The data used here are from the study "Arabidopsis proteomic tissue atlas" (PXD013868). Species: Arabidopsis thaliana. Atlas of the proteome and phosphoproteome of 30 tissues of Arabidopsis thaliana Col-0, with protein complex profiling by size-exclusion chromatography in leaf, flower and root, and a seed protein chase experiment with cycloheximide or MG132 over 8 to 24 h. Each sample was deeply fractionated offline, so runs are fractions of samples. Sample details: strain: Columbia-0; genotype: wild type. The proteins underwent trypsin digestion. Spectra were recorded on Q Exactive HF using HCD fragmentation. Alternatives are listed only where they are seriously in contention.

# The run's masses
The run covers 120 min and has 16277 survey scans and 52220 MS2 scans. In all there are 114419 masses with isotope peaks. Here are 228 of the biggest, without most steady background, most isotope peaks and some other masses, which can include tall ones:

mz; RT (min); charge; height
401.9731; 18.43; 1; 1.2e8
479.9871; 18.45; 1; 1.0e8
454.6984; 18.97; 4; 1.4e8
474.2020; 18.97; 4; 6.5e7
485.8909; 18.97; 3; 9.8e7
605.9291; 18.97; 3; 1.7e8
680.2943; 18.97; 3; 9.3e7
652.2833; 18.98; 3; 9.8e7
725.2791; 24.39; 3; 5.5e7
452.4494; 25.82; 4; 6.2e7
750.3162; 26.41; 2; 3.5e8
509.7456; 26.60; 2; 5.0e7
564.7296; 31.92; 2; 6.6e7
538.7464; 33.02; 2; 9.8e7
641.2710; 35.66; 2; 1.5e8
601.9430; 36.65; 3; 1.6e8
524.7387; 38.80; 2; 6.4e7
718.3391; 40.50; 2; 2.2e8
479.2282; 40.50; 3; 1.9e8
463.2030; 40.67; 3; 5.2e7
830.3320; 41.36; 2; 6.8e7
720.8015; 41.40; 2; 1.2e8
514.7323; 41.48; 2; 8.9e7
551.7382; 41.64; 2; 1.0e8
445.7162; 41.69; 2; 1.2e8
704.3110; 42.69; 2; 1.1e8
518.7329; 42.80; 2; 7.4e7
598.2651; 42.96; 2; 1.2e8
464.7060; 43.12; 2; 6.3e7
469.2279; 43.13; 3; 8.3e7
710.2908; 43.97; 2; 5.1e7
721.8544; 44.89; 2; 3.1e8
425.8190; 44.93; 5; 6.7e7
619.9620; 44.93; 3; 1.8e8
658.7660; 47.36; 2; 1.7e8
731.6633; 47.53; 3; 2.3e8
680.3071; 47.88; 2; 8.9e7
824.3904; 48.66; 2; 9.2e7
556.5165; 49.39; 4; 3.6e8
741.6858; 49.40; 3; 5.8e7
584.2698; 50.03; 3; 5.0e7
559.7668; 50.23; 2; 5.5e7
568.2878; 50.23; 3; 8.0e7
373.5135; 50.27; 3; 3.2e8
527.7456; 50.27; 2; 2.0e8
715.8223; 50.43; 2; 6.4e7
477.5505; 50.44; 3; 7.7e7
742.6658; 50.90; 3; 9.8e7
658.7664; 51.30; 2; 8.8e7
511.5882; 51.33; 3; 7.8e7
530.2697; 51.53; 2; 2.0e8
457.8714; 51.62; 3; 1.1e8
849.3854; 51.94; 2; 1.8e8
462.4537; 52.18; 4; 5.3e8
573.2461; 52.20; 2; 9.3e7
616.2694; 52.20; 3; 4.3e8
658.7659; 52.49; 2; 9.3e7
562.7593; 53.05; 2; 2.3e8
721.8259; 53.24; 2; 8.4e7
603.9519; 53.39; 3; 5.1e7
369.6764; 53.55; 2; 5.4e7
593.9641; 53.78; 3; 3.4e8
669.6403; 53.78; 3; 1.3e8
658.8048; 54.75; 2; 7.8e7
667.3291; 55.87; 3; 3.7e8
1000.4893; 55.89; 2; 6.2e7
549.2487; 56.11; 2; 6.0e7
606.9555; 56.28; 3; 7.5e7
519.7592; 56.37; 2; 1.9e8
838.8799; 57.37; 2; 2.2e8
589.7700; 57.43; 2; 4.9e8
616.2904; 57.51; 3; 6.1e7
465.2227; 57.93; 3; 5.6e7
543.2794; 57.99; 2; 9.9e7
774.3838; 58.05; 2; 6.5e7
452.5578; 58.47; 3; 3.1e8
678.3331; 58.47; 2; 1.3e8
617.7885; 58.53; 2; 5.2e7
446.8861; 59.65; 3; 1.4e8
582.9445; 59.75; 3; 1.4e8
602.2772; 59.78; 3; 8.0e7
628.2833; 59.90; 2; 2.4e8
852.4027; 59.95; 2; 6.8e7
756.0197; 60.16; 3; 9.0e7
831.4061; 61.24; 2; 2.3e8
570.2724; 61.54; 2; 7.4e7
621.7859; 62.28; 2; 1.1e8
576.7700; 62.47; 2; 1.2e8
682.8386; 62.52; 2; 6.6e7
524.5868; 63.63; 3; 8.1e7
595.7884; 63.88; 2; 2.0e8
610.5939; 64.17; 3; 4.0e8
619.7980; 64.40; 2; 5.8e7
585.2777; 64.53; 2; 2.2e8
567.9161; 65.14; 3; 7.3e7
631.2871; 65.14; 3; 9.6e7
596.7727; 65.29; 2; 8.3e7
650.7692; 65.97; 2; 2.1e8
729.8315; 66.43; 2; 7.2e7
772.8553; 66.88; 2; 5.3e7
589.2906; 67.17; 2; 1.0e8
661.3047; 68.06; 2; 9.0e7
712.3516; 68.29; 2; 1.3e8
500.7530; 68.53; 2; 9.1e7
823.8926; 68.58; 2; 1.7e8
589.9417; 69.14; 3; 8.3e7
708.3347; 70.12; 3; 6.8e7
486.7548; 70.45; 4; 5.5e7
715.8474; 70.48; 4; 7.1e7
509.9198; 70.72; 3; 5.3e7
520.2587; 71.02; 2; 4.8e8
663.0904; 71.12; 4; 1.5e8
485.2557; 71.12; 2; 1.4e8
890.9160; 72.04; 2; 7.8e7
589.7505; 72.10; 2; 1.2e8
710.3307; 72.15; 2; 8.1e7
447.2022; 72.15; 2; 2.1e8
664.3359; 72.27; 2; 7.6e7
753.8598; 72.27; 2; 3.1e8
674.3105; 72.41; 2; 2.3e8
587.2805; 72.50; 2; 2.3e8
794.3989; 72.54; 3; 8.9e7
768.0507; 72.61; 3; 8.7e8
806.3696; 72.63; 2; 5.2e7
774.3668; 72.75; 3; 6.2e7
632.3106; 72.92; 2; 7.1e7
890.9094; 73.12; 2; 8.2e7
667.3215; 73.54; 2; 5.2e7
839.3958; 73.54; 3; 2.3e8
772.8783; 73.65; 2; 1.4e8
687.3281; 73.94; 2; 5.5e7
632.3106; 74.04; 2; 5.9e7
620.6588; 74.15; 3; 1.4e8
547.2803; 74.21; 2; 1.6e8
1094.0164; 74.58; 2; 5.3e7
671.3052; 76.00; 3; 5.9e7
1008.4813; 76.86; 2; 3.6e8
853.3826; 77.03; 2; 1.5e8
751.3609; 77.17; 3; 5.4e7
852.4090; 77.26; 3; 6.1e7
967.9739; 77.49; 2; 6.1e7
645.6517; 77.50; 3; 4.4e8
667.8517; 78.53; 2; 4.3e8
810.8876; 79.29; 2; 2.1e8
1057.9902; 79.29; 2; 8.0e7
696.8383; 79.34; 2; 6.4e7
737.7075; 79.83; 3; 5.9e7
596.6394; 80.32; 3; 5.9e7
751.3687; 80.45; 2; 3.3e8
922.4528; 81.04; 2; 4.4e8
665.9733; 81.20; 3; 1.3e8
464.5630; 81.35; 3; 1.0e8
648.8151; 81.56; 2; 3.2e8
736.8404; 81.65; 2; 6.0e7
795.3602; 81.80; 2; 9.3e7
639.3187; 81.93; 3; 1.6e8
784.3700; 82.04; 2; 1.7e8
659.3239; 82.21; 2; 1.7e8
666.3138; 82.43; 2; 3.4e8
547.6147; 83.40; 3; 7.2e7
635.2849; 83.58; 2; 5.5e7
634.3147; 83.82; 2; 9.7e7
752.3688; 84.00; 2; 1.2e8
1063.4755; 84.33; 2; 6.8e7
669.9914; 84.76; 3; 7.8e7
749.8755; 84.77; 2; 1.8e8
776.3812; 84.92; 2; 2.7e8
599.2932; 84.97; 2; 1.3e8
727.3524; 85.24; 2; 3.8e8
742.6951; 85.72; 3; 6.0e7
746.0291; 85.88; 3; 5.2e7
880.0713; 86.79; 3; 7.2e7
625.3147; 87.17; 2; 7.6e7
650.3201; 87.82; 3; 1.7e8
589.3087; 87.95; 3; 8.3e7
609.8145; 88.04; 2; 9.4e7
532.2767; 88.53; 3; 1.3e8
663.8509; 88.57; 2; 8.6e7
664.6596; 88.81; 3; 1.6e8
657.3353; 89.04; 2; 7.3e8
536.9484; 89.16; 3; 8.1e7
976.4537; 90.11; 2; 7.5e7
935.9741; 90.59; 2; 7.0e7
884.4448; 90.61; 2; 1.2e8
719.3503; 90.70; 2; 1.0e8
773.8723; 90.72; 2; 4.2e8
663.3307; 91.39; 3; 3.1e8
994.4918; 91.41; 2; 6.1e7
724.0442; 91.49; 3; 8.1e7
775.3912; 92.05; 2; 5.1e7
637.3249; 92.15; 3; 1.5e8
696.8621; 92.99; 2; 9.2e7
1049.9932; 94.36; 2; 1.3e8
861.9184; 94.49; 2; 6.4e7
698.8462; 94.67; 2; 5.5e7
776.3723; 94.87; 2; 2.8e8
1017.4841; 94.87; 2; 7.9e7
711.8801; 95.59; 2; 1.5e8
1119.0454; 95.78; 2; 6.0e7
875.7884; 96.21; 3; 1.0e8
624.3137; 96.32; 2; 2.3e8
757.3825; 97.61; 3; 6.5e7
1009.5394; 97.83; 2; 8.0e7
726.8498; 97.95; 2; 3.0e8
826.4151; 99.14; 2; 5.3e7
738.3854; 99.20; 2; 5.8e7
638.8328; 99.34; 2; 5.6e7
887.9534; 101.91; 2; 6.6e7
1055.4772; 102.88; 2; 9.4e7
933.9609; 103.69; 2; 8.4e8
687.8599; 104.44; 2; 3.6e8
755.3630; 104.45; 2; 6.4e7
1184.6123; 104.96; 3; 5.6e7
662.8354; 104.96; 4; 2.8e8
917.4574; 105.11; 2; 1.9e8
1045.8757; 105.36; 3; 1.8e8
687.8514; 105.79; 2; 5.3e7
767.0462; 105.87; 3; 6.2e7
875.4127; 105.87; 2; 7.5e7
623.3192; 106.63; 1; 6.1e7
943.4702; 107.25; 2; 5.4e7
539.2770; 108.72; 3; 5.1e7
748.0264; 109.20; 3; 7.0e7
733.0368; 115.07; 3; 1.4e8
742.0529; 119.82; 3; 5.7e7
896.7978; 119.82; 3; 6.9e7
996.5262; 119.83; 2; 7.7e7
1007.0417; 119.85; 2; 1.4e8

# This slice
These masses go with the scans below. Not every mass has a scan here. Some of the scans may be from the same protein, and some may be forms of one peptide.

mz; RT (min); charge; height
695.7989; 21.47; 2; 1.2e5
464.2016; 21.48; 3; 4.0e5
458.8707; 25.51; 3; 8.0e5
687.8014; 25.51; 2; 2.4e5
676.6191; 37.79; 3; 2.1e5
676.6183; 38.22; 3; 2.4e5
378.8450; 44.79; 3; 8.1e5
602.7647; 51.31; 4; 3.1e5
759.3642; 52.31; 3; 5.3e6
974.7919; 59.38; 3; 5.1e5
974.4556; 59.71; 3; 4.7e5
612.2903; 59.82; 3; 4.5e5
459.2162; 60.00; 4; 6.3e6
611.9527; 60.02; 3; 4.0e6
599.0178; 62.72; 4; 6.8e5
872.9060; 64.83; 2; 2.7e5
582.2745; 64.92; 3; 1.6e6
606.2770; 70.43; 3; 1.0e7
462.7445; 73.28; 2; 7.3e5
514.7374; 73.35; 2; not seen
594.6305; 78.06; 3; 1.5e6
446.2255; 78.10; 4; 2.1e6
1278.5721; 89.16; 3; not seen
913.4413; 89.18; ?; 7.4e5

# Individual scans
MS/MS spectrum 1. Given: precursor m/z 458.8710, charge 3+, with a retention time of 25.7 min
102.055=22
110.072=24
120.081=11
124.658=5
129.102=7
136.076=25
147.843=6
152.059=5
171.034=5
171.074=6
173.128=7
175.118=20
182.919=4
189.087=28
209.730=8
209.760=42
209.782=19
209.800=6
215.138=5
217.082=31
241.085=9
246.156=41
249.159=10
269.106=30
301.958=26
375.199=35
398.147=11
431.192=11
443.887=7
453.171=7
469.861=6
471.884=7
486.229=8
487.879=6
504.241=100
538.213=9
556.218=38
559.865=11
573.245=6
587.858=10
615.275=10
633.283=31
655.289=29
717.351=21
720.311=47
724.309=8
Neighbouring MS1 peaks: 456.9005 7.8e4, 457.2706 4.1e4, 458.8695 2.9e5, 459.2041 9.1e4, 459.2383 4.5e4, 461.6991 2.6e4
Candidate: MHETGVSEEEAR (secure, 99%)
Source protein: Beta-myrcene/(E)-beta-ocimene synthase 2, chloroplastic (TPS24, Q9LRZ6)
Fragment assignments: 504.241 -> y4, 720.311 -> y6, 246.156 -> y2, 556.218 -> b5, 375.199 -> y3, 217.082 -> int. SE, 633.283 -> y5, 269.106 -> b2, 655.289 -> b6, 189.087 -> int. SE-CO, 110.072 -> imm(H), 102.055 -> imm(E), 175.118 -> y1, 398.147 -> b3, 615.275 -> y5-H2O, 538.213 -> b5-H2O, 486.229 -> y4-H2O, 724.309 -> b7-H2O

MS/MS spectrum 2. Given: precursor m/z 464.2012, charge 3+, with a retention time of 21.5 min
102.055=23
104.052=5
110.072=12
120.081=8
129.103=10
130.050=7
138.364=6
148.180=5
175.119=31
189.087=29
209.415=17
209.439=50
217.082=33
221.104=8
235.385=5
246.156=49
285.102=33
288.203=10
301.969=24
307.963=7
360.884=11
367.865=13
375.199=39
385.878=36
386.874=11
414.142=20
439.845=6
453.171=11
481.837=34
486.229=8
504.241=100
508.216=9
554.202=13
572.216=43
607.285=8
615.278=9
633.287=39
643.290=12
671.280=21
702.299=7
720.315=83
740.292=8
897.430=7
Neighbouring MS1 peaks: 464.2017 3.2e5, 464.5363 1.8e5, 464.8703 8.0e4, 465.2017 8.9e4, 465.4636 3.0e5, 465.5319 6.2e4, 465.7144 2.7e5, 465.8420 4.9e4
Relative to scan 1, the neutral mass is about 15.99 Da heavier. Shared peaks include scan 1's y1, y2, y3, y4, y5 and y6. Shifted by that mass: scan 1's b2 to 285.102, b3 to 414.142, b5 to 572.216, b6 to 671.280.
Candidate: M[Oxidation]HETGVSEEEAR (secure, 99%)
Source protein: Beta-myrcene/(E)-beta-ocimene synthase 2, chloroplastic (TPS24, Q9LRZ6)
Fragment assignments: 504.241 -> y4, 720.315 -> y6, 246.156 -> y2, 572.216 -> b5, 633.287 -> y5, 375.199 -> y3, 217.082 -> int. SE, 285.102 -> b2, 175.119 -> y1, 189.087 -> int. SE-CO, 102.055 -> imm(E), 671.280 -> b6, 414.142 -> b3, 554.202 -> b5-H2O, 643.290 -> a6, 110.072 -> imm(H), 508.216 -> b5-CH4SO, 615.278 -> y5-H2O, 221.104 -> b2-CH4SO, 607.285 -> b6-CH4SO, 486.229 -> y4-H2O, 702.299 -> y6-H2O, 104.052 -> imm(M)

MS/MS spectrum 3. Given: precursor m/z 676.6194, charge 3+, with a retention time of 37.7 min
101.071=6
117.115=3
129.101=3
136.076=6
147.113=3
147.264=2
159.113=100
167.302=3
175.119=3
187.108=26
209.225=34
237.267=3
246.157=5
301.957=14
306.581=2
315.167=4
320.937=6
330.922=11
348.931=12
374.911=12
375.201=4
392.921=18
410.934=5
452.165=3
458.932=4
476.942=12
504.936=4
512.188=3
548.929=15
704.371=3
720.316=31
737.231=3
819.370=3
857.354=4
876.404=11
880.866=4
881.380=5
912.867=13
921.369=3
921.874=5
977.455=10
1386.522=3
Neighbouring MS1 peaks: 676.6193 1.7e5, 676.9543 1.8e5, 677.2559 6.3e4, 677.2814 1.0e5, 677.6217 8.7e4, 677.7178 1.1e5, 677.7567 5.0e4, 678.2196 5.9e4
Compared with scan 2, the neutral mass is about 637.25 Da heavier. Shared peaks include that scan's y1, y2, y3 and y6.
Candidate: SVQC[Carbamidomethyl]YM[Oxidation]HETGVSEEEAR (secure, 99%)
Source protein: Beta-myrcene/(E)-beta-ocimene synthase 2, chloroplastic (TPS24, Q9LRZ6)
Fragment assignments: 159.113 -> a2, 720.316 -> y6, 187.108 -> b2, 912.867 -> y15-NH3^2, 876.404 -> y8, 977.455 -> y9, 101.071 -> imm(Q), 136.076 -> imm(Y), 246.157 -> y2, 921.874 -> y15^2 13C, 857.354 -> y14^2, 375.201 -> y3, 315.167 -> b3, 175.119 -> y1, 921.369 -> y15^2, 819.370 -> y7

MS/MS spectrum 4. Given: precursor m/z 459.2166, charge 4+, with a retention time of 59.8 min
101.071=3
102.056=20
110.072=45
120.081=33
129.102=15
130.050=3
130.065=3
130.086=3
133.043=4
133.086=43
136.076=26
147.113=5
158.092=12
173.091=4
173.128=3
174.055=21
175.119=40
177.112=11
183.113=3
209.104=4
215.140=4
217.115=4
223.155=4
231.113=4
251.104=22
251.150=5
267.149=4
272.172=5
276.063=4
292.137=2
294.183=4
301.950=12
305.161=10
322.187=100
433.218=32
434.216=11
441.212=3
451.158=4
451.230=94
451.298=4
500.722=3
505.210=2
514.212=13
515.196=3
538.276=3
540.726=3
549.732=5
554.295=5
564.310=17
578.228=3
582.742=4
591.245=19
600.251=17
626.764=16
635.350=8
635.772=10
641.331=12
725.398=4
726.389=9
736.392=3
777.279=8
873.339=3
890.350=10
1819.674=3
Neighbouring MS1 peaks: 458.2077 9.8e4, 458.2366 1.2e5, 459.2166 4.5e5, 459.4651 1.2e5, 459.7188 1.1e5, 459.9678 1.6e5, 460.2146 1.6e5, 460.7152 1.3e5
Candidate: C[Carbamidomethyl]DKEEDLHATALEFR (secure, 99%)
Source protein: Beta-myrcene/(E)-beta-ocimene synthase 2, chloroplastic (TPS24, Q9LRZ6)
Fragment assignments: 322.187 -> y2, 451.230 -> y3, 110.072 -> imm(H), 175.119 -> y1, 120.081 -> imm(F), 433.218 -> y3-H2O, 102.056 -> imm(E), 591.245 -> b10-H2O^2, 600.251 -> b10^2, 564.310 -> y4, 626.764 -> b11-H2O^2, 514.212 -> b8^2, 158.092 -> y1-NH3, 305.161 -> y2-NH3, 635.772 -> b11^2, 890.350 -> b7, 777.279 -> b6, 635.350 -> y5, 549.732 -> b9^2, 251.150 -> int. LH, 133.043 -> a1, 217.115 -> y3-H2O^2, 276.063 -> b2, 223.155 -> int. LH-CO, 209.104 -> int. HA, 173.091 -> int. AT, 736.392 -> y6, 540.726 -> b9-H2O^2, 515.196 -> b4-H2O, 873.339 -> b7-NH3, 505.210 -> b8-H2O^2

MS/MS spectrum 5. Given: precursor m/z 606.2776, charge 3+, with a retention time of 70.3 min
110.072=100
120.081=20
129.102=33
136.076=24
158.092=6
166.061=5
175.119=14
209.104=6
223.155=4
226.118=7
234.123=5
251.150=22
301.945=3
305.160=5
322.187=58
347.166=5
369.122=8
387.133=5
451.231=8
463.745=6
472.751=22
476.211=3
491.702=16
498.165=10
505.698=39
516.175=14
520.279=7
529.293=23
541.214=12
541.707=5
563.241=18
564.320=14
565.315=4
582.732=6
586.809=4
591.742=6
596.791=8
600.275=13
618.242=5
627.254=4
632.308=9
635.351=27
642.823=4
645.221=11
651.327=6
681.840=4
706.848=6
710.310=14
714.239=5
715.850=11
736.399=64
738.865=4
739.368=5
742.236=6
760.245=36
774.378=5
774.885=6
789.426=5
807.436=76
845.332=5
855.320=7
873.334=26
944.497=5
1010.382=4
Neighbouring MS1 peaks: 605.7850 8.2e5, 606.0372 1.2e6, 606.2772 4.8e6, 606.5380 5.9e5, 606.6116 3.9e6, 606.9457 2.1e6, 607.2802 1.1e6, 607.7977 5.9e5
Relative to scan 4, the neutral mass is about 17.03 Da lighter. Shared peaks include scan 4's y1, y2, y3, y4, y5 and y6. Moved by the same mass, divided by the ion's charge: scan 4's b6 to 760.245, b7 to 873.334, b8^2 to 505.698, b9^2 to 541.214, b10^2 to 591.742.
Candidate: C[Pyro-carbamidomethyl]DKEEDLHATALEFR (favoured, 70%)
Source protein: Beta-myrcene/(E)-beta-ocimene synthase 2, chloroplastic (TPS24, Q9LRZ6), if the peptide is right
Fragment assignments: 110.072 -> imm(H), 807.436 -> y7, 736.399 -> y6, 322.187 -> y2, 505.698 -> b8^2, 760.245 -> b6, 635.351 -> y5, 873.334 -> b7, 529.293 -> y9^2, 472.751 -> y8^2, 251.150 -> int. LH, 120.081 -> imm(F), 516.175 -> b4, 175.119 -> y1, 564.320 -> y4, 600.275 -> precursor-H2O^3, 541.214 -> b9^2, 645.221 -> b5, 715.850 -> y12^2, 498.165 -> b4-H2O, 451.231 -> y3, 369.122 -> b3-H2O, 226.118 -> y3^2, 855.320 -> b7-H2O, 209.104 -> int. HA, 742.236 -> b6-H2O, 463.745 -> y8-H2O^2, 706.848 -> y12-H2O^2, 158.092 -> y1-NH3, 591.742 -> b10^2, 582.732 -> b10-H2O^2, 651.327 -> y11^2, 789.426 -> y7-H2O, 944.497 -> y8, 845.332 -> a7, 305.160 -> y2-NH3, 387.133 -> b3, 627.254 -> b11^2, 223.155 -> int. LH-CO, 586.809 -> y10^2, 1010.382 -> b8

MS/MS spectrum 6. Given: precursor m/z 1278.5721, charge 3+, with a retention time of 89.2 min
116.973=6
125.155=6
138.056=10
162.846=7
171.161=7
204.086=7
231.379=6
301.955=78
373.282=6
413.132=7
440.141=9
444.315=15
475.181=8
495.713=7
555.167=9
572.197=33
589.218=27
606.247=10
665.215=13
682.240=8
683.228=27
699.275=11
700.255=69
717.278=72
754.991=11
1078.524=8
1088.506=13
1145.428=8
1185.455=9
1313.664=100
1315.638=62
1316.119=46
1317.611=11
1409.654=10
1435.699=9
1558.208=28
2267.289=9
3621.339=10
Candidate: SGDTNNQPDSWPLEDGPHSDFTGPTSGC[Carbamidomethyl]TAC[Carbamidomethyl]VALIK picked at isotope +2 (uncertain, 60%)
Source protein: Probable protein phosphatase 2C 21 (PPC4-2, O81716), if the peptide is right
Fragment assignments: 717.278 -> b7, 700.255 -> b7-NH3, 1315.638 -> y25^2, 572.197 -> b6-NH3, 1558.208 -> y29^2, 589.218 -> b6, 444.315 -> y4, 1088.506 -> y21^2, 699.275 -> b7-H2O, 1185.455 -> b11-NH3, 475.181 -> b5, 373.282 -> y3

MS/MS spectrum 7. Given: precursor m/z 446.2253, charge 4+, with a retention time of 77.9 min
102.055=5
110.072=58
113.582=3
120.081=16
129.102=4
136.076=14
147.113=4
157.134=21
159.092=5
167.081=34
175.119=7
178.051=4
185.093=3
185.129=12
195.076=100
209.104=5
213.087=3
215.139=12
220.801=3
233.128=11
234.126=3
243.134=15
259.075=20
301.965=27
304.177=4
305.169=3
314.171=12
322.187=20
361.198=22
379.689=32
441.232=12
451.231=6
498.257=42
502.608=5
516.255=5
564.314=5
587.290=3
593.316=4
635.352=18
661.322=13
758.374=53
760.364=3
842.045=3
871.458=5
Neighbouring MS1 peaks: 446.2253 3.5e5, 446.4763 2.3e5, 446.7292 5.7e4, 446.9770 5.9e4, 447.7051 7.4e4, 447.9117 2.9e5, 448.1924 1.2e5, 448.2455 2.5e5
Candidate: EM[Oxidation]AIHALEIPYHWR (secure, 98%)
Source protein: Beta-myrcene/(E)-beta-ocimene synthase 2, chloroplastic (TPS24, Q9LRZ6)
Fragment assignments: 110.072 -> imm(H), 758.374 -> y5, 498.257 -> y3, 379.689 -> y5^2, 361.198 -> y2, 157.134 -> int. AI-CO, 259.075 -> b2-H2O, 322.187 -> int. AIH, 243.134 -> int. LE, 136.076 -> imm(Y), 661.322 -> y4, 441.232 -> y10^3, 215.139 -> int. LE-CO, 314.171 -> int. ALE, 185.129 -> int. AI, 175.119 -> y1, 451.231 -> int. HALE, 209.104 -> int. HA, 159.092 -> imm(W), 102.055 -> a1, 502.608 -> y12^3, 871.458 -> y6, 213.087 -> b2-CH4SO

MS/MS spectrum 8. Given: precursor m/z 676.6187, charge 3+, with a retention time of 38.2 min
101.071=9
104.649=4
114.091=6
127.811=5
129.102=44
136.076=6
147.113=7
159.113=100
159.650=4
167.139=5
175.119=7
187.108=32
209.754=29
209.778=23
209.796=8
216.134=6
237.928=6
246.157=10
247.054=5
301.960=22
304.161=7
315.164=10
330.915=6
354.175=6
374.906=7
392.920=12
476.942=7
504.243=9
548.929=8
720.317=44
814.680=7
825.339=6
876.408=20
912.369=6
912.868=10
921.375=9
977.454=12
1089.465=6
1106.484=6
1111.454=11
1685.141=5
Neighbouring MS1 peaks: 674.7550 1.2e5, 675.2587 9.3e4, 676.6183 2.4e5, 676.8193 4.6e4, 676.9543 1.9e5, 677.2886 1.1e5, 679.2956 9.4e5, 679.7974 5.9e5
The same precursor as scan 3. Shared peaks include that scan's b2, b3, y1, y2, y6, y8, y9 and y15^2.
Candidate: SVQC[Carbamidomethyl]YM[Oxidation]HETGVSEEEAR (secure, 99%)
Source protein: Beta-myrcene/(E)-beta-ocimene synthase 2, chloroplastic (TPS24, Q9LRZ6)
Fragment assignments: 159.113 -> a2, 720.317 -> y6, 187.108 -> b2, 876.408 -> y8, 977.454 -> y9, 912.868 -> y15-NH3^2, 315.164 -> b3, 246.157 -> y2, 921.375 -> y15^2, 101.071 -> imm(Q), 504.243 -> y4, 175.119 -> y1, 1089.465 -> y10-NH3, 912.369 -> y15-H2O^2, 136.076 -> imm(Y)

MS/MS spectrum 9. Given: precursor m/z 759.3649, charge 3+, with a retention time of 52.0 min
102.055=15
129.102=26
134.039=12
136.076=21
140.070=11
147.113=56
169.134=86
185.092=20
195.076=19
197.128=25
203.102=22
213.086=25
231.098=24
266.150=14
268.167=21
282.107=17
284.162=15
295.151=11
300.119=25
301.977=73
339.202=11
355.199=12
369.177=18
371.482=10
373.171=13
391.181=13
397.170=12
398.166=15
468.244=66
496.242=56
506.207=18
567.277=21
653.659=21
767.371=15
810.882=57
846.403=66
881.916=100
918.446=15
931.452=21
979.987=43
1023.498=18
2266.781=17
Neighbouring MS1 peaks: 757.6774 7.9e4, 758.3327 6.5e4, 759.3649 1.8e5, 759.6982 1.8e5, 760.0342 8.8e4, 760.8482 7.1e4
Candidate: ETSPVAASTEEQKGELIDEDK (secure, 99%)
Source protein: Calmodulin-binding protein-like protein (MAJ23.20, F4KI88)
Fragment assignments: 881.916 -> y16^2, 169.134 -> int. PV-CO, 846.403 -> y15^2, 810.882 -> y14^2, 147.113 -> y1, 496.242 -> b5-H2O, 979.987 -> y18^2, 129.102 -> y1-H2O, 197.128 -> int. PV, 213.086 -> b2-H2O, 300.119 -> b3-H2O, 231.098 -> b2, 203.102 -> a2, 931.452 -> y17^2, 567.277 -> b6-H2O, 268.167 -> int. PVA, 653.659 -> y18^3, 185.092 -> int. SP, 1023.498 -> y19^2, 506.207 -> y4, 102.055 -> a1, 284.162 -> int. SPV, 767.371 -> y13^2, 918.446 -> y8, 266.150 -> int. SPV-H2O, 391.181 -> y3, 373.171 -> y3-H2O, 355.199 -> int. SPVA, 397.170 -> b4-H2O, 339.202 -> int. PVAA

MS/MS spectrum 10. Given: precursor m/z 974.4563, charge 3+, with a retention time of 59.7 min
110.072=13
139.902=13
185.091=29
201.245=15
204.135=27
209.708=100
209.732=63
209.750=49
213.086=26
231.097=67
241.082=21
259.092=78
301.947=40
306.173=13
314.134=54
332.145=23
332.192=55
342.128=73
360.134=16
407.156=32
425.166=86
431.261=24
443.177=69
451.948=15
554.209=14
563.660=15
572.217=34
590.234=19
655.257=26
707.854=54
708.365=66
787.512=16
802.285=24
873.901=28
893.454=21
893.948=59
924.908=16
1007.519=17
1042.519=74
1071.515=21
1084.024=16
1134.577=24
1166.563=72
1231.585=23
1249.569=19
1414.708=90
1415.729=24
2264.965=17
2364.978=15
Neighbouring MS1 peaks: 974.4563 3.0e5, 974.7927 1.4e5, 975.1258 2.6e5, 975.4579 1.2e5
Candidate: EETTETM[Oxidation]AQVEELPEEGTKNEVVQGK (probable, 90%)
Source protein: Calmodulin-binding protein-like protein (MAJ23.20, F4KI88)
Fragment assignments: 1414.708 -> y13, 259.092 -> b2, 1042.519 -> y19^2, 342.128 -> b3-H2O, 1166.563 -> y21^2, 443.177 -> b4-H2O, 231.097 -> a2, 332.192 -> y3, 707.854 -> y13^2, 572.217 -> b5-H2O, 204.135 -> y2, 431.261 -> y4, 332.145 -> a3, 241.082 -> b2-H2O, 893.454 -> y16^2, 590.234 -> b5, 360.134 -> b3

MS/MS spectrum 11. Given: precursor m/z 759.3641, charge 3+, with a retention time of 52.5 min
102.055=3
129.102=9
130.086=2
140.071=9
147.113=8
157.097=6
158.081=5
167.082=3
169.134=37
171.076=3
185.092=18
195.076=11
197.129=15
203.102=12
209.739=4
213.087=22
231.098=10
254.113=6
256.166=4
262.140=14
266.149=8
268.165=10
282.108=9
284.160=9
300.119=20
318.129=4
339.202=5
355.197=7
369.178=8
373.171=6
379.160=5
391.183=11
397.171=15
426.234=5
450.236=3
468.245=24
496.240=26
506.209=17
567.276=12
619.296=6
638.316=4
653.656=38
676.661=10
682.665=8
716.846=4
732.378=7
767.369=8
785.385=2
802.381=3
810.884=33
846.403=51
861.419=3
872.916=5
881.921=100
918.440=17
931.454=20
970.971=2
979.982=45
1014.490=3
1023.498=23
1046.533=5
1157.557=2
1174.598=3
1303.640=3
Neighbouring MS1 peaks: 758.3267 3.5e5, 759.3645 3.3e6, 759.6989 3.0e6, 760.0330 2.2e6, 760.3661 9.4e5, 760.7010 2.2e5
The same precursor as scan 9. Recurring here: scan 9's y13^2, y14^2, y15^2, y16^2, y17^2, y18^2, y18^3 and y19^2.
Candidate: ETSPVAASTEEQKGELIDEDK (secure, 99%)
Source protein: Calmodulin-binding protein-like protein (MAJ23.20, F4KI88)
Fragment assignments: 881.921 -> y16^2, 846.403 -> y15^2, 979.982 -> y18^2, 653.656 -> y18^3, 169.134 -> int. PV-CO, 810.884 -> y14^2, 496.240 -> b5-H2O, 1023.498 -> y19^2, 213.087 -> b2-H2O, 931.454 -> y17^2, 300.119 -> b3-H2O, 185.092 -> int. SP, 918.440 -> y8, 506.209 -> y4, 197.129 -> int. PV, 397.171 -> b4-H2O, 262.140 -> y2, 567.276 -> b6-H2O, 203.102 -> a2, 391.183 -> y3, 231.098 -> b2, 268.165 -> int. PVA, 129.102 -> y1-H2O, 284.160 -> int. SPV, 266.149 -> int. SPV-H2O, 682.665 -> y19^3, 767.369 -> y13^2, 147.113 -> y1, 355.197 -> int. SPVA, 732.378 -> y6, 619.296 -> y5, 157.097 -> int. SP-CO, 373.171 -> y3-H2O, 339.202 -> int. PVAA, 872.916 -> y16-H2O^2, 1046.533 -> y9, 426.234 -> int. PVAAS, 638.316 -> b7-H2O, 318.129 -> b3, 716.846 -> y12^2, 1174.598 -> y10, 1303.640 -> y11, 167.082 -> int. SP-H2O, 1014.490 -> y19-H2O^2, 102.055 -> a1, 861.419 -> y7, 130.086 -> y1-NH3, 970.971 -> y18-H2O^2

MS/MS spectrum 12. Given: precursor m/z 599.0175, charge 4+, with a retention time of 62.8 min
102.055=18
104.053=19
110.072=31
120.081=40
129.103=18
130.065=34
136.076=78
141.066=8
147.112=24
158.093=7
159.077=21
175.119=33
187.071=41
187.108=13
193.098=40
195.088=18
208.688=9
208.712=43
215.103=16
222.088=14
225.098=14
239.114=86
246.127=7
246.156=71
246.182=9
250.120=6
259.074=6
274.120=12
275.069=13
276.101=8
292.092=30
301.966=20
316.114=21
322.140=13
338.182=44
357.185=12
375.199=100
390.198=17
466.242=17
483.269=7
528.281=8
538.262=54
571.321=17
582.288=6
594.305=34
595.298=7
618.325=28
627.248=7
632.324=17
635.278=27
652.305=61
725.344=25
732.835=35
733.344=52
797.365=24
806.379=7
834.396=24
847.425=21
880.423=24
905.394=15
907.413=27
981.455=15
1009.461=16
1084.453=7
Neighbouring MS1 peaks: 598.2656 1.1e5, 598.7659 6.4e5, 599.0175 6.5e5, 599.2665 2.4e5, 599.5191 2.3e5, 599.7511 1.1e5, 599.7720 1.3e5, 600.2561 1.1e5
Candidate: THVQQMISHTWDEM[Oxidation]NYEAR picked at isotope +1 (secure, 98%)
Source protein: Beta-myrcene/(E)-beta-ocimene synthase 2, chloroplastic (TPS24, Q9LRZ6)
Fragment assignments: 375.199 -> y3, 239.114 -> b2, 136.076 -> imm(Y), 246.156 -> y2, 652.305 -> y5, 538.262 -> y4, 338.182 -> b3, 732.835 -> b12^2, 594.305 -> b5, 175.119 -> y1, 110.072 -> imm(H), 635.278 -> y5-NH3, 725.344 -> b6, 797.365 -> b13^2, 104.053 -> imm(M), 102.055 -> imm(E), 466.242 -> b4, 225.098 -> int. SH, 357.185 -> y3-H2O, 158.093 -> y1-NH3, 582.288 -> b10^2

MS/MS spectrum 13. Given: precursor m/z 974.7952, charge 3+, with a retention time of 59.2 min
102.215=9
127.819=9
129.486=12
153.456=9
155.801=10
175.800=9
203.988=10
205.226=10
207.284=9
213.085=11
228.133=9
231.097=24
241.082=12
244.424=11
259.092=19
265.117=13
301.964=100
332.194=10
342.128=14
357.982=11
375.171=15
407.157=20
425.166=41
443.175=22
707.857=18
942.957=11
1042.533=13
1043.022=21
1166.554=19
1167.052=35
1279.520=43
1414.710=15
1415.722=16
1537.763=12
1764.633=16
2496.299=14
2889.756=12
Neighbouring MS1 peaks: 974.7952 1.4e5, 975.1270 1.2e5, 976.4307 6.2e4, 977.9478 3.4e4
Candidate: EETTETM[Oxidation]AQVEELPEEGTKNEVVQGK picked at isotope +1 (uncertain, 60%)
Source protein: Calmodulin-binding protein-like protein (MAJ23.20, F4KI88), if the peptide is right
Fragment assignments: 1167.052 -> y21^2 13C, 231.097 -> a2, 443.175 -> b4-H2O, 259.092 -> b2, 1166.554 -> y21^2, 707.857 -> y13^2, 1415.722 -> y13 13C, 1414.710 -> y13, 342.128 -> b3-H2O, 1042.533 -> y19^2, 241.082 -> b2-H2O, 332.194 -> y3

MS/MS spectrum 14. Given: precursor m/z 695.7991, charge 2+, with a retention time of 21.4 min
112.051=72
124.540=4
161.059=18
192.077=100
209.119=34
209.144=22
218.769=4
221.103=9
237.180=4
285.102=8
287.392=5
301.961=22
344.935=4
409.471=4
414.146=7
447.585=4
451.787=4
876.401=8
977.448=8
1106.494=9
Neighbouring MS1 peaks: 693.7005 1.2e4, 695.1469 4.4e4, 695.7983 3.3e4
Candidate: M[Oxidation]HETGVSEEEAR (favoured, 80%)
Source protein: Beta-myrcene/(E)-beta-ocimene synthase 2, chloroplastic (TPS24, Q9LRZ6), if the peptide is right
Fragment assignments: 1106.494 -> y10, 221.103 -> b2-CH4SO, 285.102 -> b2, 977.448 -> y9, 876.401 -> y8, 414.146 -> b3

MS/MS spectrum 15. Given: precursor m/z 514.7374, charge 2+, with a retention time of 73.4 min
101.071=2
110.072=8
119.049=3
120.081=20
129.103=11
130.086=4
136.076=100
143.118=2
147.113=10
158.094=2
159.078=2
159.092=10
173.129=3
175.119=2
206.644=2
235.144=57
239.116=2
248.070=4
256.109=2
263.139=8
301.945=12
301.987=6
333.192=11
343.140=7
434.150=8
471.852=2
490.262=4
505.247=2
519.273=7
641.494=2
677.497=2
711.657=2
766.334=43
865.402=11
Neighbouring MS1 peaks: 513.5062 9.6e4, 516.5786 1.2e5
Candidate: YVSC[Carbamidomethyl]WWK (secure, 99%)
Source protein: Beta-myrcene/(E)-beta-ocimene synthase 2, chloroplastic (TPS24, Q9LRZ6)
Fragment assignments: 136.076 -> imm(Y), 235.144 -> a2, 766.334 -> y5, 129.103 -> y1-H2O, 865.402 -> y6, 333.192 -> y2, 147.113 -> y1, 159.092 -> imm(W), 434.150 -> int. SC[Carbamidomethyl]W, 263.139 -> b2, 519.273 -> y3, 248.070 -> int. SC[Carbamidomethyl], 130.086 -> y1-NH3

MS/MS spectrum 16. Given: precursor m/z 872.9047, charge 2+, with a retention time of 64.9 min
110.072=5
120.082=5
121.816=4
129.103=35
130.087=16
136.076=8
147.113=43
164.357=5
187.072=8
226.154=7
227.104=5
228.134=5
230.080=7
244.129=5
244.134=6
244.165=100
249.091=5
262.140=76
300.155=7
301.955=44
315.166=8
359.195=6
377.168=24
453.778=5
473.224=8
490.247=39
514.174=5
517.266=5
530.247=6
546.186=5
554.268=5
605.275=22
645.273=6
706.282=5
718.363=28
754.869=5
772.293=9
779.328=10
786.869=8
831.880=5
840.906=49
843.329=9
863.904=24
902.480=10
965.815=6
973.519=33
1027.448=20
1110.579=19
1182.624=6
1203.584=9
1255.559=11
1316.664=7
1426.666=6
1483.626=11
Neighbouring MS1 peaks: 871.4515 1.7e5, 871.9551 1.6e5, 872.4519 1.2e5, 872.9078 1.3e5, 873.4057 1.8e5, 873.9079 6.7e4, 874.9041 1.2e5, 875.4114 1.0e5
Candidate: ATM[Oxidation]EDAHAAILDLDDK (secure, 99%)
Source protein: Probable protein phosphatase 2C 21 (PPC4-2, O81716)
Fragment assignments: 262.140 -> y2, 840.906 -> precursor-CH4SO^2, 147.113 -> y1, 490.247 -> y4, 129.103 -> y1-H2O, 973.519 -> y9, 718.363 -> y6, 377.168 -> y3, 863.904 -> precursor-H2O^2, 605.275 -> y5, 1027.448 -> b10, 1110.579 -> y10, 130.087 -> y1-NH3, 1255.559 -> b12, 779.328 -> b8-CH4SO, 902.480 -> y8, 843.329 -> b8, 772.293 -> b7, 473.224 -> y4-NH3, 786.869 -> y14^2, 187.072 -> int. DA, 754.869 -> y14-CH4SO^2, 110.072 -> imm(H), 249.091 -> int. TM[Oxidation], 546.186 -> b5-H2O, 244.129 -> y2-H2O

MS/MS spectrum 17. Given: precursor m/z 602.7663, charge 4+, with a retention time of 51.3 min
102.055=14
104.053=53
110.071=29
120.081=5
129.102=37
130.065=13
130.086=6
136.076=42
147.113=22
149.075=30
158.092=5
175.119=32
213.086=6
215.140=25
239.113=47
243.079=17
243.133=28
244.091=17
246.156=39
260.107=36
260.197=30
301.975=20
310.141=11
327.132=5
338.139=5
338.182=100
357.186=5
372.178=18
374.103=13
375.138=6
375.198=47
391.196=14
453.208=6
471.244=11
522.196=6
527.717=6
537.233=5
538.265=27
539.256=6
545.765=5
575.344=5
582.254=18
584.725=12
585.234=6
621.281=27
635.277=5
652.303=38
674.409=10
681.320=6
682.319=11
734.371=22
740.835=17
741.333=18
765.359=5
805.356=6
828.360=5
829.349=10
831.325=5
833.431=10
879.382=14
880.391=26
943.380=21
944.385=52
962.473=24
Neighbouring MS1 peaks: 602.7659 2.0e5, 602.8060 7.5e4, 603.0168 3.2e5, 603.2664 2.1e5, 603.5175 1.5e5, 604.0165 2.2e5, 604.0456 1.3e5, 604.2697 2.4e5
Candidate: THVQQM[Oxidation]ISHTWDEM[Oxidation]NYEAR (secure, 99%)
Source protein: Beta-myrcene/(E)-beta-ocimene synthase 2, chloroplastic (TPS24, Q9LRZ6)
Fragment assignments: 338.182 -> b3, 104.053 -> imm(M), 375.198 -> y3, 239.113 -> b2, 136.076 -> imm(Y), 246.156 -> y2, 652.303 -> y5, 175.119 -> y1, 110.071 -> imm(H), 538.265 -> y4, 741.333 -> b6, 740.835 -> b12^2, 102.055 -> imm(E), 805.356 -> b13^2, 635.277 -> y5-NH3, 357.186 -> y3-H2O, 158.092 -> y1-NH3
Another precursor seems to contribute: LEEVLSTEER, 2+, precursor 602.81. Ions: 243.133 -> b2, 372.178 -> b3, 471.244 -> b4, 621.281 -> y5, 734.371 -> y6, 833.431 -> y7, 962.473 -> y8

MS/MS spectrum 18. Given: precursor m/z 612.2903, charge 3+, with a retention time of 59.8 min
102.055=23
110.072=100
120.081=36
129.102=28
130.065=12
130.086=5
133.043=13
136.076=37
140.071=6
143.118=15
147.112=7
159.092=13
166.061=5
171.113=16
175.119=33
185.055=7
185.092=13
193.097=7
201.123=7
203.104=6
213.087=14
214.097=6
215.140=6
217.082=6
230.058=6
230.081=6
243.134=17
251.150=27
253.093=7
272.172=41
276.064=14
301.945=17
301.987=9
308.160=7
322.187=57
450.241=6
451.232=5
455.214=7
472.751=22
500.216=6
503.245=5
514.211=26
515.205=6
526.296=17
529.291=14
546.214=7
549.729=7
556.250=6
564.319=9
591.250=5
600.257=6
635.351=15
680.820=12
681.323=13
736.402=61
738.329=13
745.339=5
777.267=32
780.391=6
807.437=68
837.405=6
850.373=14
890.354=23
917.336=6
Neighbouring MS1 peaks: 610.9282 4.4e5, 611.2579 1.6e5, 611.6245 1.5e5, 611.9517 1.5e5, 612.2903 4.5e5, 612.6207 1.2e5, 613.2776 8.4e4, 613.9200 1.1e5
Candidate: C[Carbamidomethyl]DKEEDLHATALEFR picked at isotope +1 (secure, 99%)
Source protein: Beta-myrcene/(E)-beta-ocimene synthase 2, chloroplastic (TPS24, Q9LRZ6)
Fragment assignments: 110.072 -> imm(H), 807.437 -> y7, 736.402 -> y6, 322.187 -> y2, 120.081 -> imm(F), 175.119 -> y1, 777.267 -> b6, 251.150 -> int. LH, 514.211 -> b8^2, 890.354 -> b7, 102.055 -> imm(E), 472.751 -> y8^2, 243.134 -> int. LE, 635.351 -> y5, 276.064 -> b2, 529.291 -> y9^2, 133.043 -> a1, 564.319 -> y4, 549.729 -> b9^2, 600.257 -> b10^2, 215.140 -> int. LE-CO, 837.405 -> y14^2, 451.232 -> y3, 591.250 -> b10-H2O^2

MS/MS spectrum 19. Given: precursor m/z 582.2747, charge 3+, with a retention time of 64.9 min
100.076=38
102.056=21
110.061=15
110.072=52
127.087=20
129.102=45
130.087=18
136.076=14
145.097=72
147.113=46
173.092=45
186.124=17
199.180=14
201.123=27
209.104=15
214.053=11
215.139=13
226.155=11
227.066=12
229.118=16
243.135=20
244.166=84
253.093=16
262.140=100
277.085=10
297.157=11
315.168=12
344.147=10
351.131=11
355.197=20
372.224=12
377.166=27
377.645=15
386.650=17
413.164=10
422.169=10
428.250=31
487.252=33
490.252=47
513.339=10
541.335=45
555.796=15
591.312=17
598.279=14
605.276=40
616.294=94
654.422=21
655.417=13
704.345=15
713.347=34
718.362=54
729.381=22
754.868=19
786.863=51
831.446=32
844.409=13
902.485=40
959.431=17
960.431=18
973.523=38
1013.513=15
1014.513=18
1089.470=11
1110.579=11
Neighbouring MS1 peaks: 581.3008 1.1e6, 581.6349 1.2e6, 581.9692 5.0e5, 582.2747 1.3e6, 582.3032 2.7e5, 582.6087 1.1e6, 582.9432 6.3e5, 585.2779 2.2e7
The same neutral mass as scan 16, in a different charge state and at about the same time. Recurring here: that scan's y3, y4, y5, y6, y8, y9, y10 and y14^2.
Candidate: ATM[Oxidation]EDAHAAILDLDDK (secure, 99%)
Source protein: Probable protein phosphatase 2C 21 (PPC4-2, O81716)
Fragment assignments: 262.140 -> y2, 145.097 -> a2, 718.362 -> y6, 110.072 -> imm(H), 786.863 -> y14^2, 490.252 -> y4, 147.113 -> y1, 173.092 -> b2, 129.102 -> y1-H2O, 902.485 -> y8, 605.276 -> y5, 973.523 -> y9, 713.347 -> y13^2, 831.446 -> y7, 377.166 -> y3, 201.123 -> int. LD-CO, 102.056 -> imm(E), 754.868 -> y14-CH4SO^2, 130.087 -> y1-NH3, 386.650 -> b7^2, 591.312 -> y11^2, 229.118 -> int. LD, 209.104 -> int. AH, 704.345 -> y13-H2O^2, 377.645 -> b7-H2O^2, 555.796 -> y10^2, 1110.579 -> y10, 413.164 -> b8-H2O^2, 277.085 -> int. M[Oxidation]E, 344.147 -> int. DLD, 422.169 -> b8^2
Another precursor seems to contribute: GKEILIEDDIEDQPK, 3+, precursor 581.30. Ions: 186.124 -> b2, 244.166 -> y2, 315.168 -> b3, 372.224 -> y3, 428.250 -> b4, 487.252 -> y4, 541.335 -> b5, 616.294 -> y5, 654.422 -> b6, 729.381 -> y6, 844.409 -> y7, 959.431 -> y8, 1013.513 -> b9

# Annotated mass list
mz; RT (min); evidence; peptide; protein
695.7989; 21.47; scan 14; M[Oxidation]HETGVSEEEAR (uncertain); TPS24, if the peptide is right
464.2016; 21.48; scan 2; M[Oxidation]HETGVSEEEAR; TPS24
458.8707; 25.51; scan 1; MHETGVSEEEAR; TPS24
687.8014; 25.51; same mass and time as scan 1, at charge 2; MHETGVSEEEAR; TPS24
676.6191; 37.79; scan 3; SVQC[Carbamidomethyl]YM[Oxidation]HETGVSEEEAR; TPS24
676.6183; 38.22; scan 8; SVQC[Carbamidomethyl]YM[Oxidation]HETGVSEEEAR; TPS24
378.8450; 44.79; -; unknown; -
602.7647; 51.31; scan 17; THVQQM[Oxidation]ISHTWDEM[Oxidation]NYEAR; TPS24
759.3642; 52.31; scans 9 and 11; ETSPVAASTEEQKGELIDEDK; MAJ23.20
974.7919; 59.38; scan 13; EETTETM[Oxidation]AQVEELPEEGTKNEVVQGK picked at isotope +1 (uncertain); MAJ23.20, if the peptide is right
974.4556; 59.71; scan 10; EETTETM[Oxidation]AQVEELPEEGTKNEVVQGK; MAJ23.20
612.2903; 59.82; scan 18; C[Carbamidomethyl]DKEEDLHATALEFR picked at isotope +1; TPS24
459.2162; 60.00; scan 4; C[Carbamidomethyl]DKEEDLHATALEFR; TPS24
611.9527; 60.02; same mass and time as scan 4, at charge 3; C[Carbamidomethyl]DKEEDLHATALEFR; TPS24
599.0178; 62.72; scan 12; THVQQMISHTWDEM[Oxidation]NYEAR picked at isotope +1; TPS24
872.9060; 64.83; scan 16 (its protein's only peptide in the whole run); ATM[Oxidation]EDAHAAILDLDDK; PPC4-2 (rests on one peptide)
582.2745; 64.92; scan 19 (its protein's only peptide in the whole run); ATM[Oxidation]EDAHAAILDLDDK; PPC4-2 (rests on one peptide)
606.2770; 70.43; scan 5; C[Pyro-carbamidomethyl]DKEEDLHATALEFR (uncertain); TPS24, if the peptide is right
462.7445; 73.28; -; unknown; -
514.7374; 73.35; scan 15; YVSC[Carbamidomethyl]WWK; TPS24
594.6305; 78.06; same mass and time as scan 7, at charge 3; EM[Oxidation]AIHALEIPYHWR; TPS24
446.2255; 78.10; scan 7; EM[Oxidation]AIHALEIPYHWR; TPS24
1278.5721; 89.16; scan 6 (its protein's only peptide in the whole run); SGDTNNQPDSWPLEDGPHSDFTGPTSGC[Carbamidomethyl]TAC[Carbamidomethyl]VALIK picked at isotope +2 (uncertain); PPC4-2, if the peptide is right (rests on one peptide)
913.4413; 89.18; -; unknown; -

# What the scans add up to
- Scans 1, 2, 3, 4, 7, 8, 12, 15, 17 and 18: 6 peptides of Beta-myrcene/(E)-beta-ocimene synthase 2, chloroplastic (TPS24, Q9LRZ6). These scans cover residues 138-152, 232-245, 289-295 and 506-541 of its 598 residues. Scans 5 and 14 may belong here too.
- Scans 9, 10 and 11: 2 peptides of Calmodulin-binding protein-like protein (MAJ23.20, F4KI88). These scans cover residues 244-264 and 339-364 of its 452 residues. Scan 13 may belong here too.